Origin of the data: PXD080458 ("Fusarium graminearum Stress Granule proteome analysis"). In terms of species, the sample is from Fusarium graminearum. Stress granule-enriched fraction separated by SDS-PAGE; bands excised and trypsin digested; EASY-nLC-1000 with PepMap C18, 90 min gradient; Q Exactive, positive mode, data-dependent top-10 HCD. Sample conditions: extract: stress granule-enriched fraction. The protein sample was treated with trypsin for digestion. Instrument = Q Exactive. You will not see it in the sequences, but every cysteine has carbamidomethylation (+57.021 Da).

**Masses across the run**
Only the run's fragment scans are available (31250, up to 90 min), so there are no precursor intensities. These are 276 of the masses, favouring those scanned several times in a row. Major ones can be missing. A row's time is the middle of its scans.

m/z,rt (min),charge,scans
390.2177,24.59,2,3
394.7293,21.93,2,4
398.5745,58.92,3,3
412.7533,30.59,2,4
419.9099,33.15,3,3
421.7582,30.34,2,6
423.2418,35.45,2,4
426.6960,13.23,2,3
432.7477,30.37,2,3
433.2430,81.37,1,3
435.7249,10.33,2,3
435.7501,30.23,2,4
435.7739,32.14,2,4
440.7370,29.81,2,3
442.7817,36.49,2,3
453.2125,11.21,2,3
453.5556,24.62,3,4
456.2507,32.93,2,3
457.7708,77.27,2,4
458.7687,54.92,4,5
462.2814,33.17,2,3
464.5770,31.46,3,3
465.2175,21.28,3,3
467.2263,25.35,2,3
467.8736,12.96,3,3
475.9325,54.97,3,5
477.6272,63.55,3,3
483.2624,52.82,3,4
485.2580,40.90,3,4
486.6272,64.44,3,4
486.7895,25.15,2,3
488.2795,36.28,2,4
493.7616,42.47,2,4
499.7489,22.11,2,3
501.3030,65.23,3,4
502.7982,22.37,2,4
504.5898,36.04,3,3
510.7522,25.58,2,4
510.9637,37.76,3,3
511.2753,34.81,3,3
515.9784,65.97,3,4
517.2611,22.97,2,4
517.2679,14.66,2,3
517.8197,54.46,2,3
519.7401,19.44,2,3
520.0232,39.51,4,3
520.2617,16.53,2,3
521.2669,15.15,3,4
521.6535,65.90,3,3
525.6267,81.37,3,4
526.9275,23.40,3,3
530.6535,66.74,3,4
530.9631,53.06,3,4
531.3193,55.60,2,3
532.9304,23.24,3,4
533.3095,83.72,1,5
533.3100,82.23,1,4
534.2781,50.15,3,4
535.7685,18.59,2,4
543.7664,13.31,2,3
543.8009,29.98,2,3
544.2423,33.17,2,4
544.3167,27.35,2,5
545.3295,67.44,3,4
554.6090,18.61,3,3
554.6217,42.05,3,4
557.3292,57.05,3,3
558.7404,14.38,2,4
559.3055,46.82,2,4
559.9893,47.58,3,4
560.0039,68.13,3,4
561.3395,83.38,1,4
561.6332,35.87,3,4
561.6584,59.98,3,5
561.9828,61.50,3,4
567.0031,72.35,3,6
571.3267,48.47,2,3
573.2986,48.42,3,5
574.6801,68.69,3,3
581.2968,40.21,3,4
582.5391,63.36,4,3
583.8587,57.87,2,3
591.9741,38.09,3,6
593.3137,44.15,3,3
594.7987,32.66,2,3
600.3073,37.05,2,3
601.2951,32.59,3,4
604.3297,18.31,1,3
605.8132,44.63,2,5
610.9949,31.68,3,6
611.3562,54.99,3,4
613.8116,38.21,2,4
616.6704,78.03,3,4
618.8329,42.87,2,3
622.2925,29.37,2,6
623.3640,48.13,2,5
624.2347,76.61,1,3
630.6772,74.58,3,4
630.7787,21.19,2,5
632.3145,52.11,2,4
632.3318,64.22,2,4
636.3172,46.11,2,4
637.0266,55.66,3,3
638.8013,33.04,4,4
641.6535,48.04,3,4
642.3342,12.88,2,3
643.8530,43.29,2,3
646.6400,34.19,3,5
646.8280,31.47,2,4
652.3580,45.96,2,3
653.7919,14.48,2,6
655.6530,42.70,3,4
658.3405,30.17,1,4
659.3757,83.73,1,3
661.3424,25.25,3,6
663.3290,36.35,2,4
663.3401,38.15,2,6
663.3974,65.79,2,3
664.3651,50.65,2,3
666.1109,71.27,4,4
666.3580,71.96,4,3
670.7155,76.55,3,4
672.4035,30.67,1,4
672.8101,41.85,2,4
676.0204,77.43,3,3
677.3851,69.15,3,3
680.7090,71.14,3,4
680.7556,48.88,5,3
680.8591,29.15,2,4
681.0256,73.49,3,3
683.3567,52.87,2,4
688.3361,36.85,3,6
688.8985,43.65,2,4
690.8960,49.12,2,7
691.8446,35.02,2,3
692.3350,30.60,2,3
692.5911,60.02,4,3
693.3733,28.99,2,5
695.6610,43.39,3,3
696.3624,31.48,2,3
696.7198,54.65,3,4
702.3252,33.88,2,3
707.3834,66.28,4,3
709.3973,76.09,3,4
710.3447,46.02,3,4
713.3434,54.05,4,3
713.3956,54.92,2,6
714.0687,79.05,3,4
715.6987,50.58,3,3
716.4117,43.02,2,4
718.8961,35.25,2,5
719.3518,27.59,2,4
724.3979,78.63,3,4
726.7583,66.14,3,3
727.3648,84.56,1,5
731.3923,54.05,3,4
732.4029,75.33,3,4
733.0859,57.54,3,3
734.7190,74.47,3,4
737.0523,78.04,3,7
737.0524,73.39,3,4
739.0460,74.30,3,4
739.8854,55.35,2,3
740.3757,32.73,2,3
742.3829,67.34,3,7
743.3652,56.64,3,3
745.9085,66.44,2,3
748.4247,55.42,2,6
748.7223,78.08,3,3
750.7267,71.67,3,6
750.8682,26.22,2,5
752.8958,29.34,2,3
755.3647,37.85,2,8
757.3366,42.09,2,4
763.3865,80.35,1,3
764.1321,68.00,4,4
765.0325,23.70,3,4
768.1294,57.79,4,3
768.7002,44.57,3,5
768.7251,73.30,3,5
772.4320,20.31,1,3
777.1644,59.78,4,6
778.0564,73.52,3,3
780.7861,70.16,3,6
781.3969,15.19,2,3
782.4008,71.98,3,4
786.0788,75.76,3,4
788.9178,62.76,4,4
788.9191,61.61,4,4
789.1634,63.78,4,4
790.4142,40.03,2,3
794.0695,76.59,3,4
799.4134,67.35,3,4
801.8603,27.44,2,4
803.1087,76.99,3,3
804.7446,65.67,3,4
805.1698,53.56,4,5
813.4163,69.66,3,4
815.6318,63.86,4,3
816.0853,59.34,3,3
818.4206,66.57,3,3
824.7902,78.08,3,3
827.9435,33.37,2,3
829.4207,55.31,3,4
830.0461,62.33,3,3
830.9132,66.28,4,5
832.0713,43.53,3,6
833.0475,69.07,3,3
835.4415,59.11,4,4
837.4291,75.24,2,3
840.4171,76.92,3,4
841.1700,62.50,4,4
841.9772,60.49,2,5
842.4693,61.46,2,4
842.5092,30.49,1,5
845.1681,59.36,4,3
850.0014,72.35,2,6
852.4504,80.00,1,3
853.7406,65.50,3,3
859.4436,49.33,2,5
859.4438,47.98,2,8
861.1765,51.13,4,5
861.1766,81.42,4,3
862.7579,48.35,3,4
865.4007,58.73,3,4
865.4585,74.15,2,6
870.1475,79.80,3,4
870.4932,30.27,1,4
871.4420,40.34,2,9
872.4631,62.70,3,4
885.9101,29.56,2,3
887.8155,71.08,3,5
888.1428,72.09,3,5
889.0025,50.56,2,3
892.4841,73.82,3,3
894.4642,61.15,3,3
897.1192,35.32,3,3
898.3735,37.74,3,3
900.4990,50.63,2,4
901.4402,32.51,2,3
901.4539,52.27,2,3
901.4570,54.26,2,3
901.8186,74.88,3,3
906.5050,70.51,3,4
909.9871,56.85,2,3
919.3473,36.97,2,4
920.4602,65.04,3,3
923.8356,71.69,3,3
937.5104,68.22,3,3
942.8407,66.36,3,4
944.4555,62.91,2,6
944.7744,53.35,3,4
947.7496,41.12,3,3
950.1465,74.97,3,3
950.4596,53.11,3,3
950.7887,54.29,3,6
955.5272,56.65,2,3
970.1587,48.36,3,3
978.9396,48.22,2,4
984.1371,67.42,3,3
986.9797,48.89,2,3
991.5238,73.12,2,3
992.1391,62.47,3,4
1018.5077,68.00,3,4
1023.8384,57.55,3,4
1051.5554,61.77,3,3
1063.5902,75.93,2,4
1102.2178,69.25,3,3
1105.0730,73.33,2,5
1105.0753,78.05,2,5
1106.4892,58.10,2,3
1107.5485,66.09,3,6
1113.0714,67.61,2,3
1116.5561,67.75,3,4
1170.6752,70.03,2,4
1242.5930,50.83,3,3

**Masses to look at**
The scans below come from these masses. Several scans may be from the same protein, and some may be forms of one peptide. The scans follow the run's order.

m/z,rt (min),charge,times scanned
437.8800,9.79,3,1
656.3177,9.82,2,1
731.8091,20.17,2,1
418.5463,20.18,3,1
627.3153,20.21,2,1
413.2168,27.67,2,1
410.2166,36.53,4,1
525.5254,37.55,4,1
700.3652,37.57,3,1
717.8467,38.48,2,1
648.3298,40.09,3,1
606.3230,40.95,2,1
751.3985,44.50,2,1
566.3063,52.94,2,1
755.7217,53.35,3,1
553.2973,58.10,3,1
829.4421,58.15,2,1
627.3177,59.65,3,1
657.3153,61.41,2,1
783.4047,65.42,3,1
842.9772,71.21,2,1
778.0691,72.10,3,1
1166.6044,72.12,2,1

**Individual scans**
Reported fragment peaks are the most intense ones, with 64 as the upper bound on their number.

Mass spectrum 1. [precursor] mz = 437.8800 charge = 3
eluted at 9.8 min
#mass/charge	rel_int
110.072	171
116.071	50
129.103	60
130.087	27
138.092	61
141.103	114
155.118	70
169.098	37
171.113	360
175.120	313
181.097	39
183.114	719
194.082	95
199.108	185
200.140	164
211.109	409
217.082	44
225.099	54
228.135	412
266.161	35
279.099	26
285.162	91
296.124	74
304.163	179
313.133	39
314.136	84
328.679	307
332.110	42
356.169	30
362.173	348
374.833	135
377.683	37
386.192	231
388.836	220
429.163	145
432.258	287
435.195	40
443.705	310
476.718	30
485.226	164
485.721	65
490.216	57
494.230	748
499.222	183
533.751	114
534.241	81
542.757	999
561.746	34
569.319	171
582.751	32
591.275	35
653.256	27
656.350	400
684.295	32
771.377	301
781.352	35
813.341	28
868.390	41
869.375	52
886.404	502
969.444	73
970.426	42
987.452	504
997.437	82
Sequence: LNPTDDSHKER 99%
Source protein: Protein N-terminal and lysine N-methyltransferase EFM7 (EFM7, Q4I2X5, Gibberella zeae)
Fragment ions: 542.757: y9 2+; 494.230: y8 2+; 987.452: y8; 886.404: y7; 228.135: b2; 211.109: b2-NH3; 656.350: y5; 171.113: int. PT-CO; 362.173: y9 3+; 175.120: y1; 443.705: y7 2+; 328.679: y5 2+; 771.377: y6; 432.258: y3; 386.192: y6 2+; 199.108: int. PT; 304.163: y2; 569.319: y4; 110.072: immonium H; 200.140: a2; 485.226: y8-H2O 2+; 429.163: int. PTDD; 533.751: y9-H2O 2+; 285.162: y4 2+; 314.136: int. PTD; 534.241: y9-NH3 2+; 296.124: int. PTD-H2O; 969.444: y8-H2O; 485.721: y8-NH3 2+; 225.099: int. SH; 869.375: y7-NH3; 217.082: int. TD; 332.110: int. TDD; 970.426: y8-NH3; 868.390: y7-H2O; 435.195: y7-NH3 2+; 181.097: int. PT-H2O; 266.161: int. HK; 653.256: int. PTDDSH

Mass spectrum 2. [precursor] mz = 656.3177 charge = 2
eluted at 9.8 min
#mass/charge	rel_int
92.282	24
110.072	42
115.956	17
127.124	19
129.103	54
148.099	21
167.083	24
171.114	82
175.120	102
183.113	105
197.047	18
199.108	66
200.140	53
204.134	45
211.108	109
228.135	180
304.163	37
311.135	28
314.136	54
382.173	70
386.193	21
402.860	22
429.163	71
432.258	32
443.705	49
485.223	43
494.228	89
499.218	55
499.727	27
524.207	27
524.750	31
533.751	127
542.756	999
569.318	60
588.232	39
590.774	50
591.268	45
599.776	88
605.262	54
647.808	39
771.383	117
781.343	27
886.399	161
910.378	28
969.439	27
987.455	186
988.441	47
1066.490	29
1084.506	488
Same neutral mass as scan 1, at another charge and at about the same time. Shared peaks include scan 1's y4, y6, y6 2+, y7, y7 2+, y8, y8 2+ and y9 2+.
Sequence: LNPTDDSHKER 99%
Source protein: Protein N-terminal and lysine N-methyltransferase EFM7 (EFM7, Q4I2X5, Gibberella zeae)
Fragment ions: 542.756: y9 2+; 1084.506: y9; 987.455: y8; 228.135: b2; 886.399: y7; 533.751: y9-H2O 2+; 771.383: y6; 211.108: b2-NH3; 175.120: y1; 494.228: y8 2+; 599.776: y10 2+; 171.114: int. PT-CO; 429.163: int. PTDD; 199.108: int. PT; 569.318: y4; 314.136: int. PTD; 200.140: a2; 590.774: y10-H2O 2+; 443.705: y7 2+; 591.268: y10-NH3 2+; 485.223: y8-H2O 2+; 110.072: immonium H; 647.808: prec-NH3 2+; 304.163: y2; 432.258: y3; 1066.490: y9-H2O; 969.439: y8-H2O; 386.193: y6 2+

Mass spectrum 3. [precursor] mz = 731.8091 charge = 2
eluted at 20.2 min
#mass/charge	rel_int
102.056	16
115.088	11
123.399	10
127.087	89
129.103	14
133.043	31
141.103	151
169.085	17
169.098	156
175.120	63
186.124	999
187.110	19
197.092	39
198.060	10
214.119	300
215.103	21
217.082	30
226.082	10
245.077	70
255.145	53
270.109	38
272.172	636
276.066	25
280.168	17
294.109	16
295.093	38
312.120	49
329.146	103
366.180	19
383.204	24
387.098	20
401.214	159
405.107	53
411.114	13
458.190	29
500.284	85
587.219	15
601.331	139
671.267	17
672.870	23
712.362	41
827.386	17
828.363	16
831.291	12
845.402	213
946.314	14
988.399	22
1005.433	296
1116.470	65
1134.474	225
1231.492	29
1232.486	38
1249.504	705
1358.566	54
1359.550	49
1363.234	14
Sequence: NVDECDETVEPR 99%
Source protein: Protein N-terminal and lysine N-methyltransferase EFM7 (EFM7, Q4I2X5, Gibberella zeae)
Fragment ions: 186.124: a2; 1249.504: y10; 272.172: y2; 214.119: b2; 1005.433: y8; 1134.474: y9; 845.402: y7; 401.214: y3; 601.331: y5; 329.146: b3; 500.284: y4; 245.077: int. DE; 1116.470: y9-H2O; 175.120: y1; 405.107: int. DEC; 255.145: y2-NH3; 312.120: b3-NH3; 712.362: y6-H2O; 197.092: b2-NH3; 1232.486: y10-NH3; 133.043: immonium C(cam); 217.082: int. DE-CO; 458.190: b4; 1231.492: y10-H2O; 276.066: int. CD; 383.204: y3-H2O; 988.399: y8-NH3; 215.103: int. VD; 387.098: int. DEC-H2O; 187.110: int. VD-CO; 827.386: y7-H2O; 102.056: immonium E; 946.314: b8-NH3

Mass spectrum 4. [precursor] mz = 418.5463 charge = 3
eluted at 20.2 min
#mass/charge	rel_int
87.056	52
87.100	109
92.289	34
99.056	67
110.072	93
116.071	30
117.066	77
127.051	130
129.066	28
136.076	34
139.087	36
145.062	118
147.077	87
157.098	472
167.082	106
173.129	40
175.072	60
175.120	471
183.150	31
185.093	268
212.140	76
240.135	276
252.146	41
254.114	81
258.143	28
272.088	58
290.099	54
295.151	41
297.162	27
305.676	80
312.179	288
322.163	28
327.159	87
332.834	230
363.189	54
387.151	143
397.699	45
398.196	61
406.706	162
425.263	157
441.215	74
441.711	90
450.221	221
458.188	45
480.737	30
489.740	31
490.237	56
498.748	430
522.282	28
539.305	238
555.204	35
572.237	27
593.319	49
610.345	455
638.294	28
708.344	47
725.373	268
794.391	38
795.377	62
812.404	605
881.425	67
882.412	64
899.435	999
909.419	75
Sequence: GSLPSSDANLHR 99%
Source protein: Exoribonuclease phosphorolytic domain-containing protein (FUG_LOCUS72758, A0A2H3GBY6, Gibberella zeae)
Fragment ions: 899.435: y8; 812.404: y7; 157.098: int. PS-CO; 175.120: y1; 610.345: y5; 498.748: y9 2+; 312.179: y2; 240.135: b3-H2O; 725.373: y6; 185.093: int. PS; 539.305: y4; 332.834: y9 3+; 450.221: y8 2+; 406.706: y7 2+; 425.263: y3; 387.151: int. PSSD; 127.051: b2-H2O; 145.062: b2; 167.082: int. PS-H2O; 110.072: immonium H; 441.711: y8-NH3 2+; 147.077: int. SS-CO; 305.676: y5 2+; 117.066: a2; 441.215: y8-H2O 2+; 881.425: y8-H2O; 882.412: y8-NH3; 795.377: y7-NH3; 398.196: y7-NH3 2+; 175.072: int. SS; 272.088: int. SSD-H2O; 490.237: y9-NH3 2+; 290.099: int. SSD; 363.189: y6 2+; 87.056: immonium N; 593.319: y5-NH3; 708.344: y6-NH3; 397.699: y7-H2O 2+; 458.188: int. PSSDA; 295.151: y2-NH3; 794.391: y7-H2O; 489.740: y9-H2O 2+; 522.282: y4-NH3; 258.143: b3; 572.237: int. PSSDAN; 297.162: y5-NH3 2+

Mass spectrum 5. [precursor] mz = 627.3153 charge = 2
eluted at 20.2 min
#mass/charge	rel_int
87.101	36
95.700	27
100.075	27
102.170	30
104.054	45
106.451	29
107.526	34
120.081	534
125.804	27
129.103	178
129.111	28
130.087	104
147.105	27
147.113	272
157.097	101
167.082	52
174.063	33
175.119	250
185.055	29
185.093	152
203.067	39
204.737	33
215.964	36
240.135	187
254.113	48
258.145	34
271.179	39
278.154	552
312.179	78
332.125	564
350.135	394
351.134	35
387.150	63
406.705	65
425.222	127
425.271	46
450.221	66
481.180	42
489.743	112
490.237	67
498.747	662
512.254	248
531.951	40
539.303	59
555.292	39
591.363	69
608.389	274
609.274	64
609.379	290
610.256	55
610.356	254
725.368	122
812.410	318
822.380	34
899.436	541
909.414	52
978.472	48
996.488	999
The same neutral mass as scan 4, in a different charge state and at about the same time. The peaks in common include that scan's y2, y4, y6, y7, y7 2+, y8, y8 2+ and y9 2+.
Sequence: GSLPSSDANLHR 99%
Source protein: Exoribonuclease phosphorolytic domain-containing protein (FUG_LOCUS72758, A0A2H3GBY6, Gibberella zeae)
Fragment ions: 996.488: y9; 498.747: y9 2+; 899.436: y8; 812.410: y7; 175.119: y1; 240.135: b3-H2O; 185.093: int. PS; 725.368: y6; 489.743: y9-H2O 2+; 157.097: int. PS-CO; 312.179: y2; 490.237: y9-NH3 2+; 450.221: y8 2+; 406.705: y7 2+; 387.150: int. PSSD; 539.303: y4; 167.082: int. PS-H2O; 978.472: y9-H2O; 555.292: y10 2+; 203.067: int. SD; 258.145: b3; 185.055: int. SD-H2O

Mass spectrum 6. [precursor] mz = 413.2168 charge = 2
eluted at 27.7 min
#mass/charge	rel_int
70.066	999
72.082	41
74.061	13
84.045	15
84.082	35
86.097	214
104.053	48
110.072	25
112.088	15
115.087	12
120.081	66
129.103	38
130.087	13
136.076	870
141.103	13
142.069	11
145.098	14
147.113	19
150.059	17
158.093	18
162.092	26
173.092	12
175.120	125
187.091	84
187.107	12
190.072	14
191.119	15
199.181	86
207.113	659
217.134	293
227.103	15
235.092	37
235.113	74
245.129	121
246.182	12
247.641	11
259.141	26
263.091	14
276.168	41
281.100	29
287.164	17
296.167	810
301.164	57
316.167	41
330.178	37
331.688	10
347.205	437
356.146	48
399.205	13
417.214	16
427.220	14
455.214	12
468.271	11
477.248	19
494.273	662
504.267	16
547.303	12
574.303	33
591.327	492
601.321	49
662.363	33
Sequence: YAPFATR 99%
Source protein: Exoribonuclease phosphorolytic domain-containing protein (FUG_LOCUS72758, A0A2H3GBY6, Gibberella zeae)
Fragment ions: 70.066: immonium P; 136.076: immonium Y; 296.167: y5 2+; 494.273: y4; 207.113: a2; 591.327: y5; 347.205: y3; 217.134: int. PF-CO; 175.120: y1; 245.129: int. PF; 120.081: immonium F; 316.167: int. APF; 276.168: y2; 330.178: y3-NH3; 662.363: y6; 574.303: y5-NH3; 259.141: y2-NH3; 477.248: y4-NH3; 158.093: y1-NH3; 287.164: y5-H2O 2+; 417.214: int. PFAT; 112.088: immonium R-NH3; 145.098: int. AT-CO; 74.061: immonium T; 173.092: int. AT; 247.641: y4 2+; 331.688: y6 2+

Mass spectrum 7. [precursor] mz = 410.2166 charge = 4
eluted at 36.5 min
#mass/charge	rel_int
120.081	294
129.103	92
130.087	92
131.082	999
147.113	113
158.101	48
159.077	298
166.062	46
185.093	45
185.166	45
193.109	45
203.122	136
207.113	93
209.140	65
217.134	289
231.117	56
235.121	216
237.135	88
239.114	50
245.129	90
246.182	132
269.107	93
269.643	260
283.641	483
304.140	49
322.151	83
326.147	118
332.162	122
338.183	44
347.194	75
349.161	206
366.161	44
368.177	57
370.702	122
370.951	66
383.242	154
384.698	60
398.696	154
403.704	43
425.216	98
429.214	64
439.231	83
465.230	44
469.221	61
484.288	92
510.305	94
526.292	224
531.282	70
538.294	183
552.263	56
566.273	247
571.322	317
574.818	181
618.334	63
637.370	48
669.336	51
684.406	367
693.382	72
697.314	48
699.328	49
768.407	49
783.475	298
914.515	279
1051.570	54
Sequence: SAPFSPHMVLSTHVK 99%
Source protein: Exoribonuclease phosphorolytic domain-containing protein (FUG_LOCUS72758, A0A2H3GBY6, Gibberella zeae)
Fragment ions: 131.082: a2; 684.406: y6; 571.322: y5; 783.475: y7; 159.077: b2; 120.081: immonium F; 217.134: int. PF-CO; 914.515: y8; 566.273: int. PFSPH; 526.292: y9 2+; 235.121: int. PH; 574.818: y10 2+; 383.242: y3; 203.122: int. MV-CO; 246.182: y2; 370.702: y13 4+; 332.162: int. PFS; 326.147: int. STH; 147.113: y1; 425.216: int. STHV; 269.107: int. HM; 129.103: y1-H2O; 130.087: y1-NH3; 484.288: y4; 245.129: int. PF; 237.135: int. HV; 439.231: int. LSTH; 322.151: int. SPH; 370.951: y13 4+ isotope; 209.140: int. HV-CO; 429.214: int. PFSP; 618.334: y11 2+; 469.221: int. FSPH; 368.177: int. HMV; 231.117: int. MV; 1051.570: y9; 239.114: int. TH; 304.140: int. SPH-H2O; 697.314: int. PFSPHM; 185.093: int. SP; 465.230: int. PHMV; 366.161: int. PHM; 338.183: int. THV

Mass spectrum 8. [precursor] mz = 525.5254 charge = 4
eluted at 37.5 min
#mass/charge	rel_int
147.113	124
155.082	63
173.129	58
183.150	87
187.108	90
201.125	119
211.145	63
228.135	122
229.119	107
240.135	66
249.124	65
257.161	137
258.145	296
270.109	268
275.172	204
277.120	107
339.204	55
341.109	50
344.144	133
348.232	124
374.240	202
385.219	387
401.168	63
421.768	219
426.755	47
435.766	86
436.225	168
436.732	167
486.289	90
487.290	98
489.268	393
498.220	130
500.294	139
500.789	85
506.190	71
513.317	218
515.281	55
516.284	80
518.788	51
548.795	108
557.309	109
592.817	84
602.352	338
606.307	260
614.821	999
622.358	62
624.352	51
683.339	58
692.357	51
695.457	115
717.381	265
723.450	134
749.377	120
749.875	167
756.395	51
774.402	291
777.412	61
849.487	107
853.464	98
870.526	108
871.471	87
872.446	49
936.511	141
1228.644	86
Sequence: RLDKPLFENDPGDLDVQK 99%
Source protein: Protein N-terminal and lysine N-methyltransferase EFM7 (EFM7, Q4I2X5, Gibberella zeae)
Fragment ions: 614.821: b10 2+; 489.268: y4; 385.219: b3; 602.352: y5; 258.145: y2-NH3; 774.402: y7; 270.109: int. DPG; 717.381: y6; 606.307: b10-NH3 2+; 513.317: b4; 275.172: y2; 374.240: y3; 436.225: y8 2+; 749.875: b13 2+ isotope; 500.294: b8 2+; 257.161: b4 2+; 723.450: b6; 344.144: int. DLD; 498.220: int. PGDLD; 147.113: y1; 228.135: int. VQ; 749.377: b13 2+; 201.125: int. LD-CO; 695.457: a6; 557.309: b9 2+; 870.526: b7; 548.795: b9-NH3 2+; 229.119: int. LD; 277.120: int. FE; 183.150: int. PL-CO; 435.766: b7 2+; 1228.644: b10; 506.190: int. FEND; 249.124: int. FE-CO; 211.145: int. PL; 401.168: int. GDLD; 155.082: int. PG; 683.339: b12-NH3 2+; 756.395: y7-H2O; 426.755: b7-H2O 2+

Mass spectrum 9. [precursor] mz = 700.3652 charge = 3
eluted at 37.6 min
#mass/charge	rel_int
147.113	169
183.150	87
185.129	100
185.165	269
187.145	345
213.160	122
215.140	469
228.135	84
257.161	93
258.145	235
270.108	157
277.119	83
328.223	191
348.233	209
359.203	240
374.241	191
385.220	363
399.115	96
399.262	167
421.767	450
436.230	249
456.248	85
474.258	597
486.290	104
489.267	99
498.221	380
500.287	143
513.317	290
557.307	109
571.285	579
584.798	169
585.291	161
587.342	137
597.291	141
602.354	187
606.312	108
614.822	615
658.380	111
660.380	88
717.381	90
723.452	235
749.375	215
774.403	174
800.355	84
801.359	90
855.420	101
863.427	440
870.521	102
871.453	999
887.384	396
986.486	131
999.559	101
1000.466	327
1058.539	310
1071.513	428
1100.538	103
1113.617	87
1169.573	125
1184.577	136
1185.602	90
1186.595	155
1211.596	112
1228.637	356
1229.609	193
The same neutral mass as scan 8, in a different charge state and at about the same time. Recurring here: scan 8's b13 2+, y1, y3, y4, y5, y6, y7 and y8 2+.
Sequence: RLDKPLFENDPGDLDVQK 99%
Source protein: Protein N-terminal and lysine N-methyltransferase EFM7 (EFM7, Q4I2X5, Gibberella zeae)
Fragment ions: 871.453: y8; 614.822: b10 2+; 863.427: b15 2+; 498.221: int. PGDLD; 385.220: b3; 1228.637: b10; 513.317: b4; 436.230: y8 2+; 723.452: b6; 258.145: y2-NH3; 749.375: b13 2+; 374.241: y3; 602.354: y5; 774.403: y7; 147.113: y1; 270.108: int. DPG; 500.287: b8 2+; 597.291: int. PGDLDV; 986.486: y9; 1211.596: b10-NH3; 557.307: b9 2+; 606.312: b10-NH3 2+; 1100.538: y10; 870.521: b7; 999.559: b8; 489.267: y4; 257.161: b4 2+; 717.381: y6; 1113.617: b9; 456.248: int. LDVQ; 228.135: int. VQ; 277.119: int. FE

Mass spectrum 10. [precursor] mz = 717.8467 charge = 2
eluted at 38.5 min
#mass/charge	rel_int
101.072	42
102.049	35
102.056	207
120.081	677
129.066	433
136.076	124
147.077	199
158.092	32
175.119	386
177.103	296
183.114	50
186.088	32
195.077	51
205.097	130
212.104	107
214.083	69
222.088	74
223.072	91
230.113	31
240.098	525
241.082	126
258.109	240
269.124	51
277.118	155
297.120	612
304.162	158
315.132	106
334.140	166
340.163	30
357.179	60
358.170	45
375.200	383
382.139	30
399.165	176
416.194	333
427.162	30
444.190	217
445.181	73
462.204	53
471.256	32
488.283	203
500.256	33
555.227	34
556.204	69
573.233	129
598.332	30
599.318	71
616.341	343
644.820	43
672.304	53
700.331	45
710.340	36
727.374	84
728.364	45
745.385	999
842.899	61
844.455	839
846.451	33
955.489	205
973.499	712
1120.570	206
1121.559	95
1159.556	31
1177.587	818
Sequence: EQGFEVEQIAER 99%
Source protein: Protein N-terminal and lysine N-methyltransferase EFM7 (EFM7, Q4I2X5, Gibberella zeae)
Fragment ions: 745.385: y6; 844.455: y7; 1177.587: y10; 973.499: y8; 120.081: immonium F; 297.120: b3-H2O; 240.098: b2-H2O; 175.119: y1; 375.200: y3; 616.341: y5; 177.103: int. GF-CO; 258.109: b2; 444.190: b4-H2O; 102.056: a1; 1120.570: y9; 955.489: y8-H2O; 488.283: y4; 334.140: int. GFE; 304.162: y2; 277.118: int. FE; 205.097: int. GF; 573.233: b5-H2O; 241.082: b2-NH3; 315.132: b3; 727.374: y6-H2O; 599.318: y5-NH3; 357.179: int. VEQ; 462.204: b4; 672.304: b6-H2O; 358.170: y3-NH3; 728.364: y6-NH3; 644.820: y11-NH3 2+; 101.072: immonium Q; 186.088: int. QG; 158.092: y1-NH3; 471.256: y4-NH3; 230.113: a2; 598.332: y5-H2O

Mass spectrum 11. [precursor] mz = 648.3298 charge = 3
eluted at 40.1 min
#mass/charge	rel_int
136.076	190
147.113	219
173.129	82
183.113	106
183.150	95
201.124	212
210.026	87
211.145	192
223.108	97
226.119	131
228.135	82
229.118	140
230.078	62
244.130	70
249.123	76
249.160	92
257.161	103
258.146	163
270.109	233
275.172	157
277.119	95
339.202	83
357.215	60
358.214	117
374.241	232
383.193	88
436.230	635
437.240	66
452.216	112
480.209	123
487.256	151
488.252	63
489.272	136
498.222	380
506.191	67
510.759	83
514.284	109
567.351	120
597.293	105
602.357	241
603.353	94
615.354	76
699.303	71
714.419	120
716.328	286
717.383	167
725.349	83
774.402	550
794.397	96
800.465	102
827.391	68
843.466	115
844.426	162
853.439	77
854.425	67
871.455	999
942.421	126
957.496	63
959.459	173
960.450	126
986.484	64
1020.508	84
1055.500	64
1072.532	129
Relative to scan 8, this peptide measures about 156.10 Da lighter. Shared peaks include scan 8's y1, y2, y3, y4, y5, y6, y7 and y8 2+. Shifted by that mass: scan 8's b3 to 229.118 (b2 here), b4 to 357.215 (b3 here), b6 to 567.351 (b5 here), b7 to 714.419 (b6 here), b10 to 1072.532 (b9 here).
Sequence: LDKPLFENDPGDLDVQK 99%
Source protein: Protein N-terminal and lysine N-methyltransferase EFM7 (EFM7, Q4I2X5, Gibberella zeae)
Fragment ions: 871.455: y8; 436.230: y8 2+; 774.402: y7; 498.222: int. PGDLD; 716.328: int. PLFEND; 602.357: y5; 270.109: int. DPG; 374.241: y3; 147.113: y1; 201.124: a2; 211.145: int. PL; 717.383: y6; 258.146: y2-NH3; 275.172: y2; 487.256: int. PLFE; 229.118: b2; 489.272: y4; 1072.532: b9; 714.419: b6; 567.351: b5; 358.214: int. PLF; 843.466: b7; 597.293: int. PGDLDV; 257.161: y2-H2O; 277.119: int. FE; 183.150: int. PL-CO; 383.193: int. PGDL; 339.202: b3-H2O; 228.135: int. VQ; 853.439: y8-H2O; 249.123: int. FE-CO; 244.130: int. DK; 506.191: int. FEND; 854.425: y8-NH3; 437.240: b4-NH3; 1055.500: b9-NH3; 986.484: y9; 957.496: b8; 230.078: int. ND; 357.215: b3

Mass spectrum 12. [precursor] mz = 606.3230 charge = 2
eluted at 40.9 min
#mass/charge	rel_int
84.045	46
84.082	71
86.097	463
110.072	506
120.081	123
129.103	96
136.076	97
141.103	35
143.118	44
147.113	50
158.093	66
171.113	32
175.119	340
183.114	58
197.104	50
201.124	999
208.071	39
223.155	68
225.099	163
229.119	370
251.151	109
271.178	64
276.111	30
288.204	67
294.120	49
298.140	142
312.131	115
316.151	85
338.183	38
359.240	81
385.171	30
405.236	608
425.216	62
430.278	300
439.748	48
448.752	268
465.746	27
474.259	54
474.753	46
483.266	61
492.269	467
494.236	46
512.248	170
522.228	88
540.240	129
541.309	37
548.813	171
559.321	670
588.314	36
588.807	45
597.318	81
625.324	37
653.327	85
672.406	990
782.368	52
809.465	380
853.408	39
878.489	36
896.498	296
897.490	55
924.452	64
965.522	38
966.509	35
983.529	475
Sequence: DLSSHLEAALR 99%
Source protein: Exoribonuclease phosphorolytic domain-containing protein (FUG_LOCUS72758, A0A2H3GBY6, Gibberella zeae)
Fragment ions: 201.124: a2; 672.406: y6; 559.321: y5; 405.236: y7 2+; 110.072: immonium H; 983.529: y9; 492.269: y9 2+; 86.097: immonium L/I; 809.465: y7; 229.119: b2; 175.119: y1; 430.278: y4; 896.498: y8; 448.752: y8 2+; 548.813: y10 2+; 512.248: a5; 225.099: int. SH; 298.140: b3-H2O; 540.240: b5; 312.131: int. SSH; 251.151: int. HL; 522.228: b5-H2O; 653.327: b6; 316.151: b3; 597.318: prec-H2O 2+; 359.240: y3; 223.155: int. HL-CO; 288.204: y2; 158.093: y1-NH3; 271.178: y2-NH3; 924.452: b9; 425.216: int. LSSH; 483.266: y9-H2O 2+; 782.368: b7; 197.104: int. SH-CO; 294.120: int. SSH-H2O; 439.748: y8-H2O 2+; 84.045: immonium E-H2O; 853.408: b8; 965.522: y9-H2O; 338.183: int. SHL; 541.309: y5-H2O; 878.489: y8-H2O; 966.509: y9-NH3; 385.171: b4-H2O

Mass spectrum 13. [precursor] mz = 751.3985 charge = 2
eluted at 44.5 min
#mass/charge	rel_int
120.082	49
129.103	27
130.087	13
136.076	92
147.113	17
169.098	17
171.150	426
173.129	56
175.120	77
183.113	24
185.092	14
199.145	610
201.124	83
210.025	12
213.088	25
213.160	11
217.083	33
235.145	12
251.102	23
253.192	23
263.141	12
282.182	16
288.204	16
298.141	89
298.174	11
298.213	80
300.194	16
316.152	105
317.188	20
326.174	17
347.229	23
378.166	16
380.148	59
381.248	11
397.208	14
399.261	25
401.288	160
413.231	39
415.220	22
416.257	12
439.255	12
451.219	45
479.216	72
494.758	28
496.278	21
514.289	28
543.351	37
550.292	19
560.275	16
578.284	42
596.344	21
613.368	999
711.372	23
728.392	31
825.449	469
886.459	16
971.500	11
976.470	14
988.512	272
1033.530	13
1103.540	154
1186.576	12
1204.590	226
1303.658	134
Sequence: VVVTDYPDPDIIR 99%
Source protein: Protein N-terminal and lysine N-methyltransferase EFM7 (EFM7, Q4I2X5, Gibberella zeae)
Fragment ions: 613.368: y5; 199.145: b2; 825.449: y7; 171.150: a2; 988.512: y8; 1204.590: y10; 401.288: y3; 1103.540: y9; 1303.658: y11; 316.152: int. VTD; 136.076: immonium Y; 298.141: int. VTD-H2O; 201.124: int. VT; 298.213: b3; 175.120: y1; 479.216: int. VTDY; 380.148: int. TDY; 173.129: int. VT-CO; 413.231: y7 2+; 217.083: int. TD; 728.392: y6; 514.289: b5; 494.758: y8 2+; 399.261: b4; 213.088: int. PD; 183.113: int. VT-H2O; 711.372: y6-NH3; 415.220: int. VVTD; 496.278: b5-H2O; 596.344: y5-NH3; 326.174: int. PDI; 288.204: y2; 282.182: int. VVT-H2O; 300.194: int. VVT; 185.092: int. PD-CO; 439.255: int. PDII; 1186.576: y10-H2O; 381.248: b4-H2O

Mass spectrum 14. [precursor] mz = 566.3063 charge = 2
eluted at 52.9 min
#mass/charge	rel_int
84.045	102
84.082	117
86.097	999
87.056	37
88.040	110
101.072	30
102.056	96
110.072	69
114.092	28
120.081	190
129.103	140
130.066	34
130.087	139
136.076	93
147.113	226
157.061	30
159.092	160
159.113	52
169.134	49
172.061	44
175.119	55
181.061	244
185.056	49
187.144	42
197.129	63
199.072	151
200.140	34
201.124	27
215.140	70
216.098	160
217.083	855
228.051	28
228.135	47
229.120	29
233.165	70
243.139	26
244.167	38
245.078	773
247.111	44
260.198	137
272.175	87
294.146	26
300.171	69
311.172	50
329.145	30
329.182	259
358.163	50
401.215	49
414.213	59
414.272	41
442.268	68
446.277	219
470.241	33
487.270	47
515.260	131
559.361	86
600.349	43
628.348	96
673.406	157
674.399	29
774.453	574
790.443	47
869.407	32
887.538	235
Sequence: DEITNLWLK 99%
Source protein: Exoribonuclease phosphorolytic domain-containing protein (FUG_LOCUS72758, A0A2H3GBY6, Gibberella zeae)
Fragment ions: 86.097: immonium L/I; 217.083: a2; 245.078: b2; 774.453: y6; 329.182: int. ITN; 887.538: y7; 147.113: y1; 446.277: y3; 216.098: int. TN; 159.092: immonium W; 673.406: y5; 129.103: y1-H2O; 130.087: y1-NH3; 260.198: y2; 515.260: int. TNLW; 84.082: immonium K-NH3; 88.040: a1; 84.045: immonium E-H2O; 102.056: immonium E; 272.175: int. LW-CO; 559.361: y4; 215.140: int. IT; 300.171: int. LW; 442.268: int. ITNL; 197.129: int. IT-H2O; 414.213: int. NLW; 311.172: int. ITN-H2O; 358.163: b3; 228.135: int. NL; 187.144: int. IT-CO; 87.056: immonium N; 200.140: int. NL-CO

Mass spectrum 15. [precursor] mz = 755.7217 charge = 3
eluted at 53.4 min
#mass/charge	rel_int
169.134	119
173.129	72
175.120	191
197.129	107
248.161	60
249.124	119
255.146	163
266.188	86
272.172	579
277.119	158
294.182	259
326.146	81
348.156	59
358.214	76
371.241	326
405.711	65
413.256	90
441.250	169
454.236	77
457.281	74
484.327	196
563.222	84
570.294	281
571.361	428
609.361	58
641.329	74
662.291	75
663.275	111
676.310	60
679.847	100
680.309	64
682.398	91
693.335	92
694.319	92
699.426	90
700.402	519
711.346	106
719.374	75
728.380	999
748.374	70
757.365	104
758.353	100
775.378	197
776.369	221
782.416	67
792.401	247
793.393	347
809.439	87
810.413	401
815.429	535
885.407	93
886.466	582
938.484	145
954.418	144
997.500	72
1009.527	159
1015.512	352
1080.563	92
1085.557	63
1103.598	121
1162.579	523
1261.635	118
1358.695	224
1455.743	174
Sequence: INGPGGNTVPPVFEADESIVPR 99%
Source protein: Exoribonuclease phosphorolytic domain-containing protein (FUG_LOCUS72758, A0A2H3GBY6, Gibberella zeae)
Fragment ions: 728.380: y13 2+; 886.466: y8; 272.172: y2; 815.429: y7; 1162.579: y10; 700.402: y6; 571.361: y5; 810.413: b9; 1015.512: y9; 793.393: b9-NH3; 371.241: y3; 570.294: int. PPVFE; 294.182: int. VPP; 792.401: b9-H2O; 1358.695: y12; 484.327: y4; 175.120: y1; 1455.743: y13; 441.250: int. PPVF; 255.146: y2-NH3; 277.119: int. FE; 1103.598: b12; 169.134: int. VP-CO; 249.124: int. FE-CO; 197.129: int. VP; 711.346: b8; 679.847: y12 2+; 693.335: b8-H2O; 694.319: b8-NH3; 326.146: int. NGPG; 719.374: y13-H2O 2+; 641.329: int. PPVFEA; 997.500: y9-H2O; 782.416: a9; 348.156: int. FEA
Apparently also in the isolation window: NKPLFVIGGGDSAAEEATFLTK (3+), giving 248.161: y2; 609.361: y5; 699.426: b6; 809.439: y7; 938.484: y8; 1009.527: y9; 1080.563: y10

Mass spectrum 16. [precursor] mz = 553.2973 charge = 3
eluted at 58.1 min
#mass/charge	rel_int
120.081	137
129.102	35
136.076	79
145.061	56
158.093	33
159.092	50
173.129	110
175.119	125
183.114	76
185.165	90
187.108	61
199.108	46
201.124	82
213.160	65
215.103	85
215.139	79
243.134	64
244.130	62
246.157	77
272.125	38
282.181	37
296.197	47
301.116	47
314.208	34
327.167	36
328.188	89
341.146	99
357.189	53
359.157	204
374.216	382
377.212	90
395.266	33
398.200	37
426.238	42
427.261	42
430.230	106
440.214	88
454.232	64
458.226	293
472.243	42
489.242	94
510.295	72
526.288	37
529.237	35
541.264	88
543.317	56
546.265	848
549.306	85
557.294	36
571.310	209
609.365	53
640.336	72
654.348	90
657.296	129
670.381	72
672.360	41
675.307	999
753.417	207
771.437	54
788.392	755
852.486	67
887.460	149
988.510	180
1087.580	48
Sequence: SGVDVIVTVIEGDQAR 99%
Source protein: Exoribonuclease phosphorolytic domain-containing protein (FUG_LOCUS72758, A0A2H3GBY6, Gibberella zeae)
Fragment ions: 675.307: y6; 546.265: y5; 788.392: y7; 374.216: y3; 458.226: b5; 571.310: b6; 753.417: b8-H2O; 359.157: b4; 988.510: y9; 887.460: y8; 657.296: y6-H2O; 175.119: y1; 173.129: int. VT-CO; 430.230: a5; 341.146: b4-H2O; 489.242: y4; 185.165: int. VI-CO; 328.188: int. DVI; 440.214: b5-H2O; 215.103: int. VD; 201.124: int. VT; 215.139: int. IE-CO; 246.157: y2; 183.114: int. VT-H2O; 670.381: b7; 852.486: b9-H2O; 213.160: int. VI; 243.134: int. IE; 244.130: b3; 187.108: int. VD-CO; 145.061: b2; 543.317: a6; 357.189: y3-NH3; 1087.580: y10; 301.116: int. GDQ; 296.197: int. IVT-H2O; 272.125: int. GVD; 529.237: y5-NH3; 314.208: int. IVT; 158.093: y1-NH3

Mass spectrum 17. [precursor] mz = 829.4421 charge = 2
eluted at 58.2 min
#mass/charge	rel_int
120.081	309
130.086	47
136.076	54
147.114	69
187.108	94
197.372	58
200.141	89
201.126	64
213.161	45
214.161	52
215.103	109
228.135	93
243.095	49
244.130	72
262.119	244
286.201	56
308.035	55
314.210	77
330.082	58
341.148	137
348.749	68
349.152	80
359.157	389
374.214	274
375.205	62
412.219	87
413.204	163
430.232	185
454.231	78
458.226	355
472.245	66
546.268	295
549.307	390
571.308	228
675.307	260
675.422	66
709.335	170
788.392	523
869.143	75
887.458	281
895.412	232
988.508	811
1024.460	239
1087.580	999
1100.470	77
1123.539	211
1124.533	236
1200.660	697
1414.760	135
The same neutral mass as scan 16, in a different charge state and at about the same time. The peaks in common include that scan's b6, y3, y5, y6, y7, y8, y9 and y10.
Sequence: SGVDVIVTVIEGDQAR 99%
Source protein: Exoribonuclease phosphorolytic domain-containing protein (FUG_LOCUS72758, A0A2H3GBY6, Gibberella zeae)
Fragment ions: 1087.580: y10; 988.508: y9; 1200.660: y11; 788.392: y7; 359.157: b4; 458.226: b5; 546.268: y5; 887.458: y8; 374.214: y3; 675.307: y6; 571.308: b6; 430.232: a5; 341.148: b4-H2O; 1414.760: y13; 215.103: int. VD; 187.108: int. VD-CO; 314.210: int. IVT; 244.130: b3; 201.126: int. VT; 213.161: int. VI
Apparently also in the isolation window: ASFNLVEWCPTGFK (2+), giving 147.114: y1; 549.307: y5; 709.335: y6; 895.412: y7; 1024.460: y8

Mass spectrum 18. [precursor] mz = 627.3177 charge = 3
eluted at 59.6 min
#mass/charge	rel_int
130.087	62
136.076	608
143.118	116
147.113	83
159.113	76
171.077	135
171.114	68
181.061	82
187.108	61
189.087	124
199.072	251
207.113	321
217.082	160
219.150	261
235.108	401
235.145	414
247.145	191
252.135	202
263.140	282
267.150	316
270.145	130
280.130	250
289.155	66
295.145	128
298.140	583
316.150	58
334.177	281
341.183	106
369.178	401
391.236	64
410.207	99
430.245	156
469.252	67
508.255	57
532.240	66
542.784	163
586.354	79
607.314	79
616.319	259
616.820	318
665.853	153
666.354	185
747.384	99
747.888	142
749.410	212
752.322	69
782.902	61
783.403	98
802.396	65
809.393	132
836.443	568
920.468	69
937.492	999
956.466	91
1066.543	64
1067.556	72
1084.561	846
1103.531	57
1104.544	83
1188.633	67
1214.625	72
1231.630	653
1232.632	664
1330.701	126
Sequence: ESVAYVFFTSYRPWK 99%
Source protein: Protein N-terminal and lysine N-methyltransferase EFM7 (EFM7, Q4I2X5, Gibberella zeae)
Fragment ions: 937.492: y7; 1084.561: y8; 1232.632: y9 isotope; 1231.630: y9; 136.076: immonium Y; 298.140: b3-H2O; 836.443: y6; 235.145: int. YV-CO; 235.108: int. AY; 369.178: b4-H2O; 207.113: y3-NH3 2+; 616.820: y9 2+ isotope; 267.150: int. FF-CO; 263.140: int. YV; 334.177: int. VAY; 219.150: int. VF-CO; 616.319: y9 2+; 199.072: b2-H2O; 749.410: y5; 247.145: int. VF; 666.354: y10 2+ isotope; 542.784: y8 2+; 217.082: b2; 430.245: y3; 665.853: y10 2+; 747.888: y11 2+ isotope; 295.145: int. FF; 1330.701: y10; 189.087: a2; 143.118: int. VA-CO; 747.384: y11 2+; 410.207: int. YVF; 783.403: y12 2+ isotope; 147.113: y1; 607.314: y9-H2O 2+; 159.113: int. SV-CO; 920.468: y7-NH3; 171.114: int. VA; 469.252: y7 2+; 532.240: b5-H2O; 1066.543: y8-H2O; 130.087: y1-NH3; 187.108: int. SV; 782.902: y12 2+; 316.150: b3; 508.255: int. TSYR

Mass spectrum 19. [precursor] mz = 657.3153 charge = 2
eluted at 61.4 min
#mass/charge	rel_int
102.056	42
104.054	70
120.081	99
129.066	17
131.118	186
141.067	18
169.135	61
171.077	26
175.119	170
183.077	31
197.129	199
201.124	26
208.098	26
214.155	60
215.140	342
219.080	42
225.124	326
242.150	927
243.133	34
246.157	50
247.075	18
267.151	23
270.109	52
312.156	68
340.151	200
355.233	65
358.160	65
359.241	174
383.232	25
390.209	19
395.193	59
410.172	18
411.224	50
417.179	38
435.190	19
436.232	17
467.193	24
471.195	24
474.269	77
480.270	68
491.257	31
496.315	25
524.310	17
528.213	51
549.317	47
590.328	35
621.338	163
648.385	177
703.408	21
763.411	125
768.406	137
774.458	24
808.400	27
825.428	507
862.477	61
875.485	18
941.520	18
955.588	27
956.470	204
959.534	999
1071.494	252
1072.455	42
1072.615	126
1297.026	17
Sequence: ELDMGFFDIAR 99%
Source protein: Protein N-terminal and lysine N-methyltransferase EFM7 (EFM7, Q4I2X5, Gibberella zeae)
Fragment ions: 825.428: y7; 215.140: a2; 225.124: b2-H2O; 1071.494: y9; 956.470: y8; 340.151: b3-H2O; 359.241: y3; 175.119: y1; 621.338: y5; 768.406: y6; 120.081: immonium F; 474.269: y4; 104.054: immonium M; 358.160: b3; 528.213: b5-H2O; 246.157: y2; 102.056: a1; 219.080: int. DM-CO; 417.179: int. LDMG; 243.133: b2; 808.400: y7-NH3; 471.195: b4-H2O; 467.193: int. GFFD; 410.172: int. FFD; 247.075: int. DM
Apparently also in the isolation window: LQIPVDVLFNR (2+), giving 242.150: b2; 355.233: b3; 436.232: y3; 549.317: y4; 648.385: y5; 763.411: y6; 862.477: y7; 959.534: y8; 1072.615: y9

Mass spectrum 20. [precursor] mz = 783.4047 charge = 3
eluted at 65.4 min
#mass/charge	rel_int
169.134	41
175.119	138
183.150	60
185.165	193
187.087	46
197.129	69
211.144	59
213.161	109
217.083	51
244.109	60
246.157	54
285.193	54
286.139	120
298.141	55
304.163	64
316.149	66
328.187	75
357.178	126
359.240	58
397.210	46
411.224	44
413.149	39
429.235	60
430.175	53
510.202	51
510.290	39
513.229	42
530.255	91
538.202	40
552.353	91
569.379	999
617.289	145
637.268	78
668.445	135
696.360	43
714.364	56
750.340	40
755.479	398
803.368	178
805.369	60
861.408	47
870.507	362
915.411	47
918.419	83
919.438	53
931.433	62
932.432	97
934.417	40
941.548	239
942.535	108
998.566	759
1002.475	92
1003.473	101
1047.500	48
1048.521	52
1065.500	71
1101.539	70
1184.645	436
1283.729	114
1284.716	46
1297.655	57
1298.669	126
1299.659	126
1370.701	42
Sequence: IVDTVDAM(ox)GFVWGADSVPLLAR 99%
Source protein: Protein N-terminal and lysine N-methyltransferase EFM7 (EFM7, Q4I2X5, Gibberella zeae)
Fragment ions: 569.379: y5; 998.566: y10; 1184.645: y11; 755.479: y7; 870.507: y8; 941.548: y9; 185.165: a2; 175.119: y1; 668.445: y6; 286.139: int. VDA; 213.161: b2; 552.353: y5-NH3; 918.419: b9; 328.187: b3; 1065.500: b10; 197.129: int. VP; 316.149: int. VDT; 244.109: int. WG; 429.235: b4; 183.150: int. PL-CO; 211.144: int. PL; 359.240: y3; 714.364: b7; 298.141: int. VDT-H2O; 246.157: y2; 285.193: y5 2+; 430.175: int. WGAD; 217.083: int. DT; 861.408: b8; 411.224: b4-H2O; 696.360: b7-H2O; 169.134: int. VP-CO; 510.290: b5-H2O

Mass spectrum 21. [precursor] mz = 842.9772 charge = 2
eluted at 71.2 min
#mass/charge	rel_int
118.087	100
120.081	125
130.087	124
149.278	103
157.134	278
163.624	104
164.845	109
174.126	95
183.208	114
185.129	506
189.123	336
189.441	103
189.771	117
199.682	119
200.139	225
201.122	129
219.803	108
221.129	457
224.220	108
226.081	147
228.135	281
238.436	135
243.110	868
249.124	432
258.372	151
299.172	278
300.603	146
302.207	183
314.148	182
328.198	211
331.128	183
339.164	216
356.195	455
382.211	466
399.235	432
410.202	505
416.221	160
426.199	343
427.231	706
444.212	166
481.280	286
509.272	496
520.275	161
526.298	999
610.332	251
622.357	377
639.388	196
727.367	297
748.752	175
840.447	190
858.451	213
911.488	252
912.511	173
Sequence: GANLAVITSLNESILAV 99%
Source protein: Exoribonuclease phosphorolytic domain-containing protein (FUG_LOCUS72758, A0A2H3GBY6, Gibberella zeae)
Fragment ions: 526.298: b6; 243.110: b3; 427.231: b5; 410.202: b5-NH3; 509.272: b6-NH3; 356.195: b4; 399.235: a5; 622.357: b7-NH3; 189.123: y2; 299.172: int. ANL; 339.164: b4-NH3; 328.198: a4; 639.388: b7; 331.128: int. NES; 302.207: y3; 444.212: int. SLNE; 226.081: b3-NH3; 118.087: y1

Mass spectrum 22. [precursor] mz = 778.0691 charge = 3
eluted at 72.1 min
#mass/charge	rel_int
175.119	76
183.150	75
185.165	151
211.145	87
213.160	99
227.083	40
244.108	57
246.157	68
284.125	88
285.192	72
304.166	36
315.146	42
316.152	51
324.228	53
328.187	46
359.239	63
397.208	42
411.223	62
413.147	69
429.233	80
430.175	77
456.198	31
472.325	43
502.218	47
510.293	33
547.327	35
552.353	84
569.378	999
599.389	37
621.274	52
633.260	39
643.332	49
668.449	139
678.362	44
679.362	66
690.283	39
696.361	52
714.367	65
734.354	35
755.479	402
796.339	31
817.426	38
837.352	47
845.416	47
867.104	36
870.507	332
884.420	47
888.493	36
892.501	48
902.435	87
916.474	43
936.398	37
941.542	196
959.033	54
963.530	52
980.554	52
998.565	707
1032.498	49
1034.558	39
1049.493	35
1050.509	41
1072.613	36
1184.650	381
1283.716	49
Compared with scan 20, the neutral mass is about 16.01 Da lighter. Recurring here: scan 20's y5, y5 2+, y6, y7, y8, y9, y10 and y11. Moved by the same mass: scan 20's b8 to 845.416, b10 to 1049.493.
Sequence: IVDTVDAMGFVWGADSVPLLAR 99%
Source protein: Protein N-terminal and lysine N-methyltransferase EFM7 (EFM7, Q4I2X5, Gibberella zeae)
Fragment ions: 569.378: y5; 998.565: y10; 755.479: y7; 1184.650: y11; 870.507: y8; 941.542: y9; 185.165: a2; 668.449: y6; 213.160: b2; 902.435: b9; 211.145: int. PL; 552.353: y5-NH3; 429.233: b4; 430.175: int. WGAD; 175.119: y1; 183.150: int. PL-CO; 285.192: y5 2+; 246.157: y2; 714.367: b7; 359.239: y3; 411.223: b4-H2O; 244.108: int. WG; 324.228: int. PLL; 696.361: b7-H2O; 980.554: y10-H2O; 316.152: int. VDT; 1283.716: y12; 643.332: b6; 845.416: b8; 884.420: b9-H2O; 328.187: b3; 472.325: y4; 315.146: int. WGA; 304.166: int. GFV; 1049.493: b10; 510.293: b5-H2O

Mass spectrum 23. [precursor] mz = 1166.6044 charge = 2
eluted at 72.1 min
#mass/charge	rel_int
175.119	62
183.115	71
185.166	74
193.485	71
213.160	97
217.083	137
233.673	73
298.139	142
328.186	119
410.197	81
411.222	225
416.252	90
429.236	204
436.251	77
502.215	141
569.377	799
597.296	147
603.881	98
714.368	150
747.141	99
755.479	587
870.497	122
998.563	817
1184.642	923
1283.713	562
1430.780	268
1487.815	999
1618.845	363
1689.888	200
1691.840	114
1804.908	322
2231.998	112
The same neutral mass as scan 22, at another charge and at about the same time. The peaks in common include that scan's b4, b7, y1, y5, y7, y10, y11 and y12.
Sequence: IVDTVDAMGFVWGADSVPLLAR 99%
Source protein: Protein N-terminal and lysine N-methyltransferase EFM7 (EFM7, Q4I2X5, Gibberella zeae)
Fragment ions: 1487.815: y14; 1184.642: y11; 998.563: y10; 569.377: y5; 755.479: y7; 1283.713: y12; 1618.845: y15; 1804.908: y17; 1430.780: y13; 411.222: b4-H2O; 429.236: b4; 1689.888: y16; 714.368: b7; 217.083: int. DT; 328.186: b3; 213.160: b2; 185.166: a2; 175.119: y1

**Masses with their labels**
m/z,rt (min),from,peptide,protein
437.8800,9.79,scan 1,LNPTDDSHKER,EFM7
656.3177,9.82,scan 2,LNPTDDSHKER,EFM7
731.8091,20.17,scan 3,NVDECDETVEPR,EFM7
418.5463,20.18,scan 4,GSLPSSDANLHR,Exoribonuclease phosphorolytic domain-containing protein (A0A2H3GBY6)
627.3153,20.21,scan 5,GSLPSSDANLHR,Exoribonuclease phosphorolytic domain-containing protein (A0A2H3GBY6)
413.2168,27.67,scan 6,YAPFATR,Exoribonuclease phosphorolytic domain-containing protein (A0A2H3GBY6)
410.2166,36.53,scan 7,SAPFSPHMVLSTHVK,Exoribonuclease phosphorolytic domain-containing protein (A0A2H3GBY6)
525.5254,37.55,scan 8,RLDKPLFENDPGDLDVQK,EFM7
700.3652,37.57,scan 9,RLDKPLFENDPGDLDVQK,EFM7
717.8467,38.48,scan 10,EQGFEVEQIAER,EFM7
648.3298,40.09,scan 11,LDKPLFENDPGDLDVQK,EFM7
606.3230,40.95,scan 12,DLSSHLEAALR,Exoribonuclease phosphorolytic domain-containing protein (A0A2H3GBY6)
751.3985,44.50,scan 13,VVVTDYPDPDIIR,EFM7
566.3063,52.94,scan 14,DEITNLWLK,Exoribonuclease phosphorolytic domain-containing protein (A0A2H3GBY6)
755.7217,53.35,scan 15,INGPGGNTVPPVFEADESIVPR,Exoribonuclease phosphorolytic domain-containing protein (A0A2H3GBY6)
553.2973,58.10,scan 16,SGVDVIVTVIEGDQAR,Exoribonuclease phosphorolytic domain-containing protein (A0A2H3GBY6)
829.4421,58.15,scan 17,SGVDVIVTVIEGDQAR,Exoribonuclease phosphorolytic domain-containing protein (A0A2H3GBY6)
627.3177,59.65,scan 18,ESVAYVFFTSYRPWK,EFM7
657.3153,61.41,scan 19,ELDMGFFDIAR,EFM7
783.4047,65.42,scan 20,IVDTVDAM(ox)GFVWGADSVPLLAR,EFM7
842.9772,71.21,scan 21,GANLAVITSLNESILAV,Exoribonuclease phosphorolytic domain-containing protein (A0A2H3GBY6)
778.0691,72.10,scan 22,IVDTVDAMGFVWGADSVPLLAR,EFM7
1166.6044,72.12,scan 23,IVDTVDAMGFVWGADSVPLLAR,EFM7

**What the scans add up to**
- Scans 1, 2, 3, 8, 9, 10, 11, 13, 18, 19, 20, 22 and 23: 9 peptides of Protein N-terminal and lysine N-methyltransferase EFM7 (EFM7, Q4I2X5, Gibberella zeae). These scans cover residues 99-111, 116-127, 130-162, 194-208 and 210-250 of its 265 residues.
- Scans 4, 5, 6, 7, 12, 14, 15, 16, 17 and 21: 8 peptides of Exoribonuclease phosphorolytic domain-containing protein (FUG_LOCUS72758, A0A2H3GBY6, Gibberella zeae). These scans cover residues 7-28, 83-104, 117-127, 138-153, 235-255 and 267-283 of its 283 residues.